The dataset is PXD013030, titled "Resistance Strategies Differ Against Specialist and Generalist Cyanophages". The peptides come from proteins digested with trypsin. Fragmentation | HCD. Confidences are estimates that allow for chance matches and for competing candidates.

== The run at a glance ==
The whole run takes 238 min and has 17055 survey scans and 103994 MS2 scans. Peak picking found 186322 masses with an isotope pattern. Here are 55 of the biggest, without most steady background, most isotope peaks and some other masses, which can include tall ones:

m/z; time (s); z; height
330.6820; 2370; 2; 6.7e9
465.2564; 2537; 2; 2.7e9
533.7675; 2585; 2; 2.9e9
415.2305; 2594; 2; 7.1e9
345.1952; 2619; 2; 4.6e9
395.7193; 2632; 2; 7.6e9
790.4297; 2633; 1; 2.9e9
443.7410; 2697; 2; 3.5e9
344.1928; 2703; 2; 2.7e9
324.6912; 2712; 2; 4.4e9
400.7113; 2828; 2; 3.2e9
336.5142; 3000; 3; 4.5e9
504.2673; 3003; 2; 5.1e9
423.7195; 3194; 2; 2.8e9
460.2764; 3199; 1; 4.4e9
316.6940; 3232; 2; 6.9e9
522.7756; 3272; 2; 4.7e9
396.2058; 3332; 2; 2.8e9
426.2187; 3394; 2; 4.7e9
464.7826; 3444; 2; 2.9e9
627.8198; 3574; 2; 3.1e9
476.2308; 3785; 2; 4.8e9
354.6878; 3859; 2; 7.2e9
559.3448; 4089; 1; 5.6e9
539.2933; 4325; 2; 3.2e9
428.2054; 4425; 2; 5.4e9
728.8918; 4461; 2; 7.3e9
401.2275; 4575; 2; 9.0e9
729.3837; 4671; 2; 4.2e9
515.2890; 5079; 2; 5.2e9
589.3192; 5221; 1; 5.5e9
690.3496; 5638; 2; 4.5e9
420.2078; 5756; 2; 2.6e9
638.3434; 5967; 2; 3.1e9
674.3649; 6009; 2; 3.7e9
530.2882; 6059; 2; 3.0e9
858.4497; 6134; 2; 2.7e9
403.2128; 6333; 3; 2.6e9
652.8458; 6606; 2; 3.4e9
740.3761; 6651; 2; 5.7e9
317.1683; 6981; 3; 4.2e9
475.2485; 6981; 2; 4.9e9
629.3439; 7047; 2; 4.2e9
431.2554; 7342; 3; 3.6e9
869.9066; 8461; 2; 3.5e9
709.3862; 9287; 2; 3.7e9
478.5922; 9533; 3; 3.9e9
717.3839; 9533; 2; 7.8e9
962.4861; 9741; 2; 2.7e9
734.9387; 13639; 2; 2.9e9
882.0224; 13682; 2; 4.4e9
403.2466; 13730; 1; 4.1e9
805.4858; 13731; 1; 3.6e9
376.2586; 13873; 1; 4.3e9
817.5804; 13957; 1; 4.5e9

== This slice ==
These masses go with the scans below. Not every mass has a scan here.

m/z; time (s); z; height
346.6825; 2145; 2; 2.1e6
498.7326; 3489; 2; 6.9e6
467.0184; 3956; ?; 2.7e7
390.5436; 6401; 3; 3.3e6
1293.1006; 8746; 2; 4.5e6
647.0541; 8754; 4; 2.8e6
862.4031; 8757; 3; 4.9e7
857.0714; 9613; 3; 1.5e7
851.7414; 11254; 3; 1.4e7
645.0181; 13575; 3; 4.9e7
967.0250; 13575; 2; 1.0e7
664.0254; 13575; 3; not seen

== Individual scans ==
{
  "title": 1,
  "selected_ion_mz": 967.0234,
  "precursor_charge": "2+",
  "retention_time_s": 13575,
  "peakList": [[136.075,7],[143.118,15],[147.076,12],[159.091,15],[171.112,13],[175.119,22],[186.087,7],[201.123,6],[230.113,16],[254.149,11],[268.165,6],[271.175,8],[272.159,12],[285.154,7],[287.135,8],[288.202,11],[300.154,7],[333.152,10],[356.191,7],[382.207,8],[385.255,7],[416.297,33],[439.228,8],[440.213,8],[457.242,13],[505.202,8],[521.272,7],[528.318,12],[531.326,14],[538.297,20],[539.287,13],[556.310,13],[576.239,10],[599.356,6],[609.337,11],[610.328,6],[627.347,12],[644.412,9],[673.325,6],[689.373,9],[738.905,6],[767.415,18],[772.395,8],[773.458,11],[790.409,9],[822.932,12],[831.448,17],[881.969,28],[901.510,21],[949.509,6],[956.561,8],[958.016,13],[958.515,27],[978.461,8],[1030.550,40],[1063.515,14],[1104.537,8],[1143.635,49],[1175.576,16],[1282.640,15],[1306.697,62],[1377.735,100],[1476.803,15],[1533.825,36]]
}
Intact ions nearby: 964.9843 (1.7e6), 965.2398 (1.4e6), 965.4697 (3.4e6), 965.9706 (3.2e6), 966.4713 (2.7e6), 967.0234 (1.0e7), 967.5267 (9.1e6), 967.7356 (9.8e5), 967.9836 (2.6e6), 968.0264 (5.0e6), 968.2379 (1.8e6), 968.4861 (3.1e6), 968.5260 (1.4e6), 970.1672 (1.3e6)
Ions assigned:
- y1 +R, 175.12
- y2 +L, 288.20
- y3 +K, 416.30
- y4 +D, 531.33
- y5 +I, 644.41
- y6 +E, 773.46
- y7 +Q, 901.51
- y8 +E, 1030.55
- y9 +L, 1143.64
- y10 +Y, 1306.70
- y11 +A, 1377.74
- y11²⁺, 689.37
- y12 +V, 1476.80
- y12²⁺, 738.91
- y13 +G, 1533.83
- y13²⁺, 767.42
- y14²⁺ +Q, 831.45
- y15²⁺ +T, 881.97
- b2 +GL, 171.11
- b3 +T, 272.16
- b5 +QG, 457.24
- b6 +V, 556.31
- b7 +A, 627.35
- b8 +Y, 790.41
- y2-NH3, 271.18
- y14-NH3²⁺, 822.93
- b3-H2O, 254.15
- b4-H2O, 382.21
- b5-H2O, 439.23
- b5-NH3, 440.21
- b6-H2O, 538.30
- b6-NH3, 539.29
- b7-H2O, 609.34
- b8-H2O, 772.40
- a2, 143.12
- parent-H2O²⁺, 958.02
- parent-NH3²⁺, 958.52
- internal QG, 186.09
- internal TQ, 230.11
- internal QGV, 285.15
- internal TQG, 287.14
- internal QGVA, 356.19
- imm Y, 136.08
Suggested sequence: GLTQGVAYLEQEIDKLR
Chance of being right: 99%

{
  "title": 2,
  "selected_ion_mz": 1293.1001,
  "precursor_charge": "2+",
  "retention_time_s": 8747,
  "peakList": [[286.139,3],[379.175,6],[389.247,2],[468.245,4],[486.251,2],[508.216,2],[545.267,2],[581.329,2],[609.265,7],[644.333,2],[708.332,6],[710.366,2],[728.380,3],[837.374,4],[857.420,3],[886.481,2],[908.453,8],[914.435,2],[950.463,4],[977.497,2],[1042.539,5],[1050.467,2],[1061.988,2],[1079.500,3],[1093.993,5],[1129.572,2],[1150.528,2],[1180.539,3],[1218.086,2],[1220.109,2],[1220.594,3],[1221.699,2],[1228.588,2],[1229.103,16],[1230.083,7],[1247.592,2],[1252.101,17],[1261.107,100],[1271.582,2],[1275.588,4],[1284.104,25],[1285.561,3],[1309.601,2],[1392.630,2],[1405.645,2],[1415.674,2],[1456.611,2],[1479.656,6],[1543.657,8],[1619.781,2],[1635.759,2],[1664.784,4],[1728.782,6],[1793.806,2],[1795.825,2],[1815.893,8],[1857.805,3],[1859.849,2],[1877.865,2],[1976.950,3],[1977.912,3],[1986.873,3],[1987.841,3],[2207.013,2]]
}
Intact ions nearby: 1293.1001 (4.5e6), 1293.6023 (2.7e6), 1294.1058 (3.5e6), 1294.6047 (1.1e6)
Ions assigned:
- y3 +GM[Oxidation]R, 379.18
- y4 +E, 508.22
- y5 +T, 609.27
- y6 +V, 708.33
- y7 +E, 837.37
- y8 +L, 950.46
- y9 +E, 1079.50
- y10 +T, 1180.54
- y11 +E, 1309.60
- y12 +M[Oxidation], 1456.61
- y13 +S, 1543.66
- y15 +GK, 1728.78
- y16 +E, 1857.81
- y17 +E, 1986.87
- y18²⁺ +L, 1050.47
- y19²⁺ +S, 1093.99
- y20²⁺ +I, 1150.53
- y22²⁺ +GV, 1228.59
- b3 +EGV, 286.14
- b5 +IS, 486.25
- b7 +LE, 728.38
- b8 +E, 857.42
- b9 +G, 914.44
- b10 +K, 1042.54
- b11 +S, 1129.57
- b13 +M[Oxidation]E, 1405.65
- b15 +TE, 1635.76
- b17 +LE, 1877.87
- b18 +V, 1976.95
- b20 +TE, 2207.01
- y5-CH4SO, 545.27
- y6-CH4SO, 644.33
- y12-CH4SO, 1392.63
- y13-CH4SO, 1479.66
- y15-CH4SO, 1664.78
- y16-CH4SO, 1793.81
- y19-CH4SO²⁺, 1061.99
- b5-H2O, 468.25
- b6-H2O, 581.33
- b7-H2O, 710.37
- b17-H2O, 1859.85
- parent-CH4SO²⁺, 1261.11
- parent-H2O²⁺, 1284.10
Suggested sequence: EGVISLEEGKSM[Oxidation]ETELEVTEGM[Oxidation]R
Chance of being right: 99%

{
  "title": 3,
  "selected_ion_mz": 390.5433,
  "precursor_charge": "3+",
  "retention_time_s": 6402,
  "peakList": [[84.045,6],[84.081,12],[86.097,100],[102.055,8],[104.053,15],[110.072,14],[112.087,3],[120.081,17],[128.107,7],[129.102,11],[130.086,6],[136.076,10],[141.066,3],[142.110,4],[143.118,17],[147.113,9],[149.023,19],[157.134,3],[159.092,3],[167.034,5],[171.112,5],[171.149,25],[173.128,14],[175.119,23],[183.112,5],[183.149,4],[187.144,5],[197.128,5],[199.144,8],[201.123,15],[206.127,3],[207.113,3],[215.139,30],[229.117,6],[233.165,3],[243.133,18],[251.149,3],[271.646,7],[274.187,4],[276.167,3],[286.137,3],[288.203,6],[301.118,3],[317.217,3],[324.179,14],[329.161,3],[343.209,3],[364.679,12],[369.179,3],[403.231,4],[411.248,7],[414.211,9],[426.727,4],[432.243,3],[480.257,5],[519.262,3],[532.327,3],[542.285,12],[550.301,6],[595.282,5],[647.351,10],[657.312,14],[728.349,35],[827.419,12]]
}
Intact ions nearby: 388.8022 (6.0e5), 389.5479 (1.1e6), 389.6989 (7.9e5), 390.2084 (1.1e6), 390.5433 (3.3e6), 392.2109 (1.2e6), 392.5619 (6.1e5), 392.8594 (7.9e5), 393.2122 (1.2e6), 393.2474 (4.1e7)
Ions assigned:
- y1 +R, 175.12
- y2 +V, 274.19
- y3 +H, 411.25
- y3²⁺, 206.13
- y4 +M, 542.29
- y4²⁺, 271.65
- y5 +D, 657.31
- y5²⁺, 329.16
- y6 +A, 728.35
- y6²⁺, 364.68
- y7 +V, 827.42
- y7²⁺, 414.21
- b2 +LE, 243.13
- y9-H2O²⁺, 519.26
- a2, 215.14
- internal VA-CO, 143.12
- internal VA, 171.11
- internal VV-CO, 171.15
- internal VV, 199.14
- internal EV-CO, 201.12
- internal EV, 229.12
- internal VAD, 286.14
- imm E-H2O, 84.05
- imm L/I, 86.10
- imm E, 102.06
- imm M, 104.05
- imm H, 110.07
- imm R-NH3, 112.09
Suggested sequence: LEVVADMHVR isolated at M+1
Chance of being right: 99%

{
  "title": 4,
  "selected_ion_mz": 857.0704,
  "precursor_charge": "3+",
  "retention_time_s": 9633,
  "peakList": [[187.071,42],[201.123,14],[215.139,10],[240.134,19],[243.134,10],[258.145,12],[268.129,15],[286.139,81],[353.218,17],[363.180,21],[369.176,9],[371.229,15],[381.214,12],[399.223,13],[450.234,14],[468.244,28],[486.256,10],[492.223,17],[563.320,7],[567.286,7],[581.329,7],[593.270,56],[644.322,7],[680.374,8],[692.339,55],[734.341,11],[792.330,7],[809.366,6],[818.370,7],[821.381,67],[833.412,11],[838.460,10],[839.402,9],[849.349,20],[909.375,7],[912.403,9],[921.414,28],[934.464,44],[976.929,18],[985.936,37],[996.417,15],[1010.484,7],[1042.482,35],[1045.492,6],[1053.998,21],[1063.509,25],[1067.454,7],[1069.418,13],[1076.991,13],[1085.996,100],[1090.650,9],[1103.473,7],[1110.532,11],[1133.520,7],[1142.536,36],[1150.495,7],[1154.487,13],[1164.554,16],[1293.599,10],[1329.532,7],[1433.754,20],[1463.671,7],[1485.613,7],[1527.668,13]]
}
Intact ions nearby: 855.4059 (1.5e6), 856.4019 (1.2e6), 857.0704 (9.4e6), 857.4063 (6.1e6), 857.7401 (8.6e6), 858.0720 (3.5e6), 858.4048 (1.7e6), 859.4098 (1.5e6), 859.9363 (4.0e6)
Compared with scan 2, this peptide measures about 16.00 Da lighter. The peaks in common include scan 2's b3 and b5. Shifted by that mass: that scan's y3 to 363.18, y4 to 492.22, y5 to 593.27, y6 to 692.34, y7 to 821.38.
Ions assigned:
- y3 +GMR, 363.18
- y4 +E, 492.22
- y5 +T, 593.27
- y6 +V, 692.34
- y7 +E, 821.38
- y8 +L, 934.46
- y9 +E, 1063.51
- y10 +T, 1164.55
- y11 +E, 1293.60
- y13 +SM[Oxidation], 1527.67
- y16²⁺ +EGK, 921.41
- y17²⁺ +E, 985.94
- y18²⁺ +L, 1042.48
- y19²⁺ +S, 1086.00
- y20²⁺ +I, 1142.54
- b2 +EG, 187.07
- b3 +V, 286.14
- b4 +I, 399.22
- b5 +S, 486.26
- b15²⁺, 818.37
- y9-H2O, 1045.49
- y13-CH4SO, 1463.67
- y16-H2O²⁺, 912.40
- y17-H2O²⁺, 976.93
- y18-CH4SO²⁺, 1010.48
- y19-CH4SO²⁺, 1054.00
- y19-H2O²⁺, 1076.99
- y20-CH4SO²⁺, 1110.53
- b3-H2O, 268.13
- b4-H2O, 381.21
- b5-H2O, 468.24
- b6-H2O, 581.33
- b15-H2O²⁺, 809.37
- a3, 258.15
- a4, 371.23
- internal IS, 201.12
- internal LE-CO, 215.14
- internal LE, 243.13
Suggested sequence: EGVISLEEGKSM[Oxidation]ETELEVTEGMR
Chance of being right: 99%

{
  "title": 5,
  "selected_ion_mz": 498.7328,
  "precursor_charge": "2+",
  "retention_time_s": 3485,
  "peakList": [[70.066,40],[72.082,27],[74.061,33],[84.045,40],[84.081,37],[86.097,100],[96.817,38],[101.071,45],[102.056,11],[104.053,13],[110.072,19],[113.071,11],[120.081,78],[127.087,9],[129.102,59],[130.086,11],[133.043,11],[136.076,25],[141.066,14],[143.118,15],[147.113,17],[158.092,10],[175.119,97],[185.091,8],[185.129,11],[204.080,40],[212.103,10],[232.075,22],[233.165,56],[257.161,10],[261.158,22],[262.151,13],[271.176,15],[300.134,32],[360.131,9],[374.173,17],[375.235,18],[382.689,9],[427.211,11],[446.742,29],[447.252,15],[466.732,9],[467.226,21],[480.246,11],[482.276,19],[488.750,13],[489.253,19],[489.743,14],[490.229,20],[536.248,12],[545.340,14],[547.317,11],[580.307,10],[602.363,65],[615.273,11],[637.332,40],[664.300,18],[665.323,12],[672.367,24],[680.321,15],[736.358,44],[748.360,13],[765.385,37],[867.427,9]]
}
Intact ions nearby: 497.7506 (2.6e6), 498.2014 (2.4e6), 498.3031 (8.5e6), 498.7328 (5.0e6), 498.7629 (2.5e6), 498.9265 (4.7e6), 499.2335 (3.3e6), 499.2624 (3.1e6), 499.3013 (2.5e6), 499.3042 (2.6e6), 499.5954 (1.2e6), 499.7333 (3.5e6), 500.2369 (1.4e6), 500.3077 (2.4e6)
Ions assigned:
- y1 +R, 175.12
- y3 +YE, 467.23
- y4 +L, 580.31
- y5 +G, 637.33
- y6 +Q, 765.39
- b2 +C[Carbamidomethyl]A, 232.08
- b3 +Q, 360.13
- y1-NH3, 158.09
- y6-NH3, 748.36
- a1, 133.04
- a2, 204.08
- imm E-H2O, 84.05
- imm L/I, 86.10
- imm Q, 101.07
- imm E, 102.06
- imm Y, 136.08
Suggested sequence: C[Carbamidomethyl]AQGLYER
Chance of being right: 99%

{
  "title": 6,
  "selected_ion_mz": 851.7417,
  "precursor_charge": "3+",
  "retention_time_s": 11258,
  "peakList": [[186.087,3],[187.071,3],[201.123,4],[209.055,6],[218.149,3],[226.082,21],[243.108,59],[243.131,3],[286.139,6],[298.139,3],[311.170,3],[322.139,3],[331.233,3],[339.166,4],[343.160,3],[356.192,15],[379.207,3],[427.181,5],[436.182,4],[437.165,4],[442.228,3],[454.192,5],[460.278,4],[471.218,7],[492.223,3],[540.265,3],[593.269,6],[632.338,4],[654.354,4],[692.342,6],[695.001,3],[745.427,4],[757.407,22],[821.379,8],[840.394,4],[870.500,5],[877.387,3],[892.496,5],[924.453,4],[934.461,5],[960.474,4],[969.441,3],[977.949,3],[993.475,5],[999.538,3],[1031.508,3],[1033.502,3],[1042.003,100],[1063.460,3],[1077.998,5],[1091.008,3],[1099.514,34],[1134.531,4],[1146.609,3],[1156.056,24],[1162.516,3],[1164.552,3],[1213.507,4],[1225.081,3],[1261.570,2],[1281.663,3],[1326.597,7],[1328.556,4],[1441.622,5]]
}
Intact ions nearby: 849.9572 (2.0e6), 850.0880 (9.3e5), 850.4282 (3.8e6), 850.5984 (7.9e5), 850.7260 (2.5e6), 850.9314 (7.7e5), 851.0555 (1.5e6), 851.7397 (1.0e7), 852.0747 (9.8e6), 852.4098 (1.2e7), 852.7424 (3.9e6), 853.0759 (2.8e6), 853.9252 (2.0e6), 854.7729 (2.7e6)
Against scan 4, this peptide measures about 15.99 Da lighter. Recurring here: scan 4's b2, b3, y4, y5, y6, y7, y8 and y10. Shifted by that mass, divided by the ion's charge: that scan's y17²⁺ to 977.95, y19²⁺ to 1078.00, y20²⁺ to 1134.53.
Ions assigned:
- y4, 492.22
- y5 +T, 593.27
- y6 +V, 692.34
- y7 +E, 821.38
- y8 +L, 934.46
- y10 +TE, 1164.55
- y17²⁺, 977.95
- y19²⁺ +SL, 1078.00
- y20²⁺ +I, 1134.53
- b2 +EG, 187.07
- b3 +V, 286.14
- b19²⁺, 1031.51
- y15-NH3²⁺, 840.39
Suggested sequence: EGVISLEEGKSMETELEVTEGMR
Chance of being right: 90%

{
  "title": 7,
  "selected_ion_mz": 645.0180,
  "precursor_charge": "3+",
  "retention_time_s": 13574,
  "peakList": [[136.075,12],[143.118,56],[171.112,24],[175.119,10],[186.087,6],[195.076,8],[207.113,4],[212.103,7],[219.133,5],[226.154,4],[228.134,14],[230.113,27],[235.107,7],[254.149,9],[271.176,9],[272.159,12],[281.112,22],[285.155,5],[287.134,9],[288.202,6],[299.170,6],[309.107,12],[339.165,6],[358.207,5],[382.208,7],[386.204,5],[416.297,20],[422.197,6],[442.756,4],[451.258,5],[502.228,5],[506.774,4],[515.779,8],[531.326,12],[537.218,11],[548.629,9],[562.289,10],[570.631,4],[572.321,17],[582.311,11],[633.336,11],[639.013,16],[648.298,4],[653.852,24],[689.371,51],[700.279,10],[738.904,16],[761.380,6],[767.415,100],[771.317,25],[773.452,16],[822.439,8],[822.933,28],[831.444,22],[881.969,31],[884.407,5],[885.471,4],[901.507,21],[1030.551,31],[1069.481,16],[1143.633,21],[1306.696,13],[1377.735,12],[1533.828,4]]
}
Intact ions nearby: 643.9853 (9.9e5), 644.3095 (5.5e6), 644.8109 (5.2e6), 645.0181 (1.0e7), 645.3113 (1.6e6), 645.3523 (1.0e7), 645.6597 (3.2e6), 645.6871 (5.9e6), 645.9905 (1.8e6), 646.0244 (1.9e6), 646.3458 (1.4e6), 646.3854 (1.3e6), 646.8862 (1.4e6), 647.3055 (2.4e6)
Same neutral mass as scan 1, in a different charge state and at about the same time. Recurring here: scan 1's y10, y11, y11²⁺, y12²⁺, y13, y13²⁺, y14²⁺ and y15²⁺.
Ions assigned:
- y1 +R, 175.12
- y2 +L, 288.20
- y3 +K, 416.30
- y4 +D, 531.33
- y6 +EI, 773.45
- y7 +Q, 901.51
- y7²⁺, 451.26
- y8 +E, 1030.55
- y8²⁺, 515.78
- y9 +L, 1143.63
- y9²⁺, 572.32
- y10 +Y, 1306.70
- y10²⁺, 653.85
- y11 +A, 1377.74
- y11²⁺, 689.37
- y12²⁺ +V, 738.90
- y13 +G, 1533.83
- y13²⁺, 767.42
- y14²⁺ +Q, 831.44
- y15²⁺ +T, 881.97
- b2 +GL, 171.11
- b3 +T, 272.16
- y2-NH3, 271.18
- y8-H2O²⁺, 506.77
- y14-H2O²⁺, 822.44
- y14-NH3²⁺, 822.93
- b3-H2O, 254.15
- b4-H2O, 382.21
- a2, 143.12
- parent-H2O³⁺, 639.01
- internal QG, 186.09
- internal AY-CO, 207.11
- internal TQ-H2O, 212.10
- internal GVA, 228.13
- internal TQ, 230.11
- internal AY, 235.11
- internal QGV, 285.16
- internal TQG, 287.13
- internal TQGV, 386.20
- imm Y, 136.08
Suggested sequence: GLTQGVAYLEQEIDKLR
Chance of being right: 99%

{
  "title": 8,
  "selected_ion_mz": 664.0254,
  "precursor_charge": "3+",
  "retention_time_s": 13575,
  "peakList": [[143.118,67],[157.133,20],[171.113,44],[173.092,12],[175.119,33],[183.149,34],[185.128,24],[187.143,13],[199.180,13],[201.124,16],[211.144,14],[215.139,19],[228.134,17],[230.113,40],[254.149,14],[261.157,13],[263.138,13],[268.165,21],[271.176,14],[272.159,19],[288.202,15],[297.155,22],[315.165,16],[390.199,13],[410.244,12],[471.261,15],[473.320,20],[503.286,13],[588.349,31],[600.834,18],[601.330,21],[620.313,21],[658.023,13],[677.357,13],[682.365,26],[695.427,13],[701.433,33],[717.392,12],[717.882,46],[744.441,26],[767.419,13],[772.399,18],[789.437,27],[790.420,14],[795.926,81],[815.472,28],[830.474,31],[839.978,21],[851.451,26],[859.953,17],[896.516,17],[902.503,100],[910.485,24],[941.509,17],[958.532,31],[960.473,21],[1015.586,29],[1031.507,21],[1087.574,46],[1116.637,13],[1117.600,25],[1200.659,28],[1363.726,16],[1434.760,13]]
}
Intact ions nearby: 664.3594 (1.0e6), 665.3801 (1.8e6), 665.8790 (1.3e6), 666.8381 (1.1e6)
Against scan 1, this peptide measures about 57.02 Da heavier. Shared peaks include scan 1's b2, b3, b8, y1 and y2. Shifted by that mass: that scan's y3 to 473.32, y4 to 588.35, y5 to 701.43, y6 to 830.47, y7 to 958.53.
Ions assigned:
- y1 +R, 175.12
- y2 +L, 288.20
- y3 +K[Carbamidomethyl], 473.32
- y4 +D, 588.35
- y5 +I, 701.43
- y6 +E, 830.47
- y7 +Q, 958.53
- y8 +E, 1087.57
- y9 +L, 1200.66
- y9²⁺, 600.83
- y10 +Y, 1363.73
- y10²⁺, 682.37
- y11 +A, 1434.76
- y11²⁺, 717.88
- y12²⁺ +V, 767.42
- y13²⁺ +G, 795.93
- y14²⁺ +Q, 859.95
- y15²⁺ +T, 910.49
- b2 +GL, 171.11
- b3 +T, 272.16
- b8, 790.42
- y2-NH3, 271.18
- y7-NH3, 941.51
- y7-NH3²⁺, 471.26
- y14-NH3²⁺, 851.45
- b3-H2O, 254.15
- b8-H2O, 772.40
- a2, 143.12
- parent-H2O³⁺, 658.02
- internal LT-CO, 187.14
- internal LT, 215.14
- internal GVA, 228.13
- internal TQ, 230.11
Suggested sequence: GLTQGVAYLEQEIDK[Carbamidomethyl]LR
Chance of being right: 90%

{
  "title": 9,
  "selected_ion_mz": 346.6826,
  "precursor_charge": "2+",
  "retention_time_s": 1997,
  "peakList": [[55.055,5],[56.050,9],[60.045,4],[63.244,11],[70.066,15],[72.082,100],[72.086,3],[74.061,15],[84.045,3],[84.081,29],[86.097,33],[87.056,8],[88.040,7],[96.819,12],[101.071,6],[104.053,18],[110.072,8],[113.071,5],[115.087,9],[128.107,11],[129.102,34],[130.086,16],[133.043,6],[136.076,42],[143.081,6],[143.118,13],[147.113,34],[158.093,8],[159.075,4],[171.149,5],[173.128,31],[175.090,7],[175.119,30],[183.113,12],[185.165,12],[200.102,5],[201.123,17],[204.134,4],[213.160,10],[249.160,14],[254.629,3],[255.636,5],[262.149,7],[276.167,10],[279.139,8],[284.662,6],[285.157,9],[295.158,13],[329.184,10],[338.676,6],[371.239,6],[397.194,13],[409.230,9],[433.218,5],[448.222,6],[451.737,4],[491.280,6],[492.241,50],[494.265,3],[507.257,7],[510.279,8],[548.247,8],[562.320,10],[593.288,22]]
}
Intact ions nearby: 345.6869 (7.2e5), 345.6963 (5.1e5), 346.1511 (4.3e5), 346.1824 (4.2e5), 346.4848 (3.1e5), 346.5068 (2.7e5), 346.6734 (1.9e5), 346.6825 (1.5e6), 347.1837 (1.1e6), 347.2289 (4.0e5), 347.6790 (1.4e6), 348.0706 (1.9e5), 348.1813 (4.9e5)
Ions assigned:
- y1 +K, 147.11
- y1-H2O, 129.10
- y1-NH3, 130.09
- a1, 74.06
- imm S, 60.05
- imm K-NH3, 84.08
Suggested sequence: TAATGGSK
Chance of being right: 60%

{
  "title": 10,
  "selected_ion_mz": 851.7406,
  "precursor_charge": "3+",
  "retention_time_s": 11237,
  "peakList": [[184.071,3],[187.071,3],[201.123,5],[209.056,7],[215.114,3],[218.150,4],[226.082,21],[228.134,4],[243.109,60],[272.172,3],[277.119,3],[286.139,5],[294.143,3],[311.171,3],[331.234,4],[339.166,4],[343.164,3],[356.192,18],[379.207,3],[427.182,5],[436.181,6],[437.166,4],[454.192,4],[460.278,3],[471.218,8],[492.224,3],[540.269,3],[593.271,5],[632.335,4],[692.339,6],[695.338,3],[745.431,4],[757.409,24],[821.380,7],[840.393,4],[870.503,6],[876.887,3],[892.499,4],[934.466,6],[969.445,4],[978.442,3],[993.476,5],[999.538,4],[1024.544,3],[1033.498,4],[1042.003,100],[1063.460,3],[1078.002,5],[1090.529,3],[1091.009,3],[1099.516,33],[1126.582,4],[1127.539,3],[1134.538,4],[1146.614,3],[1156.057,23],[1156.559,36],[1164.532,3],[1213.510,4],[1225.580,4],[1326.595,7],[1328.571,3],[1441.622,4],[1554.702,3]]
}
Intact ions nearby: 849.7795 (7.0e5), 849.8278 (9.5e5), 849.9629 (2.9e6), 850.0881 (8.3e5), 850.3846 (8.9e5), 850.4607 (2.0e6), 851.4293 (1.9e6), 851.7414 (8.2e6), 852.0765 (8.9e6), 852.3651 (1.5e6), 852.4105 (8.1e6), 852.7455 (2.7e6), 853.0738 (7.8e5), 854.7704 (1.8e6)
The same precursor as scan 6 and at about the same time. The peaks in common include scan 6's b3, y4, y5, y6, y7, y8, y19²⁺ and y20²⁺.
Ions assigned:
- y4, 492.22
- y5 +T, 593.27
- y6 +V, 692.34
- y7 +E, 821.38
- y8 +L, 934.47
- y19²⁺, 1078.00
- y20²⁺ +I, 1134.54
- b2 +EG, 187.07
- b3 +V, 286.14
- b13²⁺, 695.34
Suggested sequence: EGVISLEEGKSMETELEVTEGMR
Chance of being right: 90%

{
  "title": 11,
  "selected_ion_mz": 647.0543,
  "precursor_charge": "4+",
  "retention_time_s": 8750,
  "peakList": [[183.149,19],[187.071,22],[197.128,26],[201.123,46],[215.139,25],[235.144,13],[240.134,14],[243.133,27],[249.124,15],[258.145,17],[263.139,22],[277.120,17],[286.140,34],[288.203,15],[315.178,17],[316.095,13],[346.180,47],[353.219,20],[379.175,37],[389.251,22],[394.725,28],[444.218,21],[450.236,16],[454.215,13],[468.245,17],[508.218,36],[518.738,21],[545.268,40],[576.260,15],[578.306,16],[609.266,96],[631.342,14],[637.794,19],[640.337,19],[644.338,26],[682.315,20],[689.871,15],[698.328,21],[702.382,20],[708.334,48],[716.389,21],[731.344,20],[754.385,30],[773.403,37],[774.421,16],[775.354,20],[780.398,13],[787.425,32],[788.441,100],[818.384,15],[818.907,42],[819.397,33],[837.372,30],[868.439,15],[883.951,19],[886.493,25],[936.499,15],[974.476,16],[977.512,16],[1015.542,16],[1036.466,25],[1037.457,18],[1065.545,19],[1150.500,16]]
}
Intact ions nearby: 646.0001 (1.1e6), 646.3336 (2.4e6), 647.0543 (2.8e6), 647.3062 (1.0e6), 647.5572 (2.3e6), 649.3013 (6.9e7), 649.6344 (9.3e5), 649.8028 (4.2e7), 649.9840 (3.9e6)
Same neutral mass as scan 2, in a different charge state and at about the same time. The peaks in common include scan 2's b3, y3, y4, y5, y6 and y7.
Ions assigned:
- y3 +GM[Oxidation]R, 379.18
- y4 +E, 508.22
- y5 +T, 609.27
- y6 +V, 708.33
- y7 +E, 837.37
- b2 +EG, 187.07
- b3 +V, 286.14
- y3-CH4SO, 315.18
- y4-CH4SO, 444.22
- y5-CH4SO, 545.27
- y6-CH4SO, 644.34
- b5-H2O, 468.25
- a3, 258.15
Suggested sequence: EGVISLEEGKSM[Oxidation]ETELEVTEGM[Oxidation]R
Chance of being right: 90%

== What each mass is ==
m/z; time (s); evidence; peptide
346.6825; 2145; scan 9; TAATGGSK (uncertain)
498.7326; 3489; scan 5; C[Carbamidomethyl]AQGLYER
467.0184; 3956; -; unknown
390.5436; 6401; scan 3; LEVVADMHVR isolated at M+1
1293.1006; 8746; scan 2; EGVISLEEGKSM[Oxidation]ETELEVTEGM[Oxidation]R
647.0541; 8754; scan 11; EGVISLEEGKSM[Oxidation]ETELEVTEGM[Oxidation]R
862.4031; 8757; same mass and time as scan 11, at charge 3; EGVISLEEGKSM[Oxidation]ETELEVTEGM[Oxidation]R
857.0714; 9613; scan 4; EGVISLEEGKSM[Oxidation]ETELEVTEGMR
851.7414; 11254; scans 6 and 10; EGVISLEEGKSMETELEVTEGMR
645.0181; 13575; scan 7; GLTQGVAYLEQEIDKLR
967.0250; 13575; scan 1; GLTQGVAYLEQEIDKLR
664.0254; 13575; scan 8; GLTQGVAYLEQEIDK[Carbamidomethyl]LR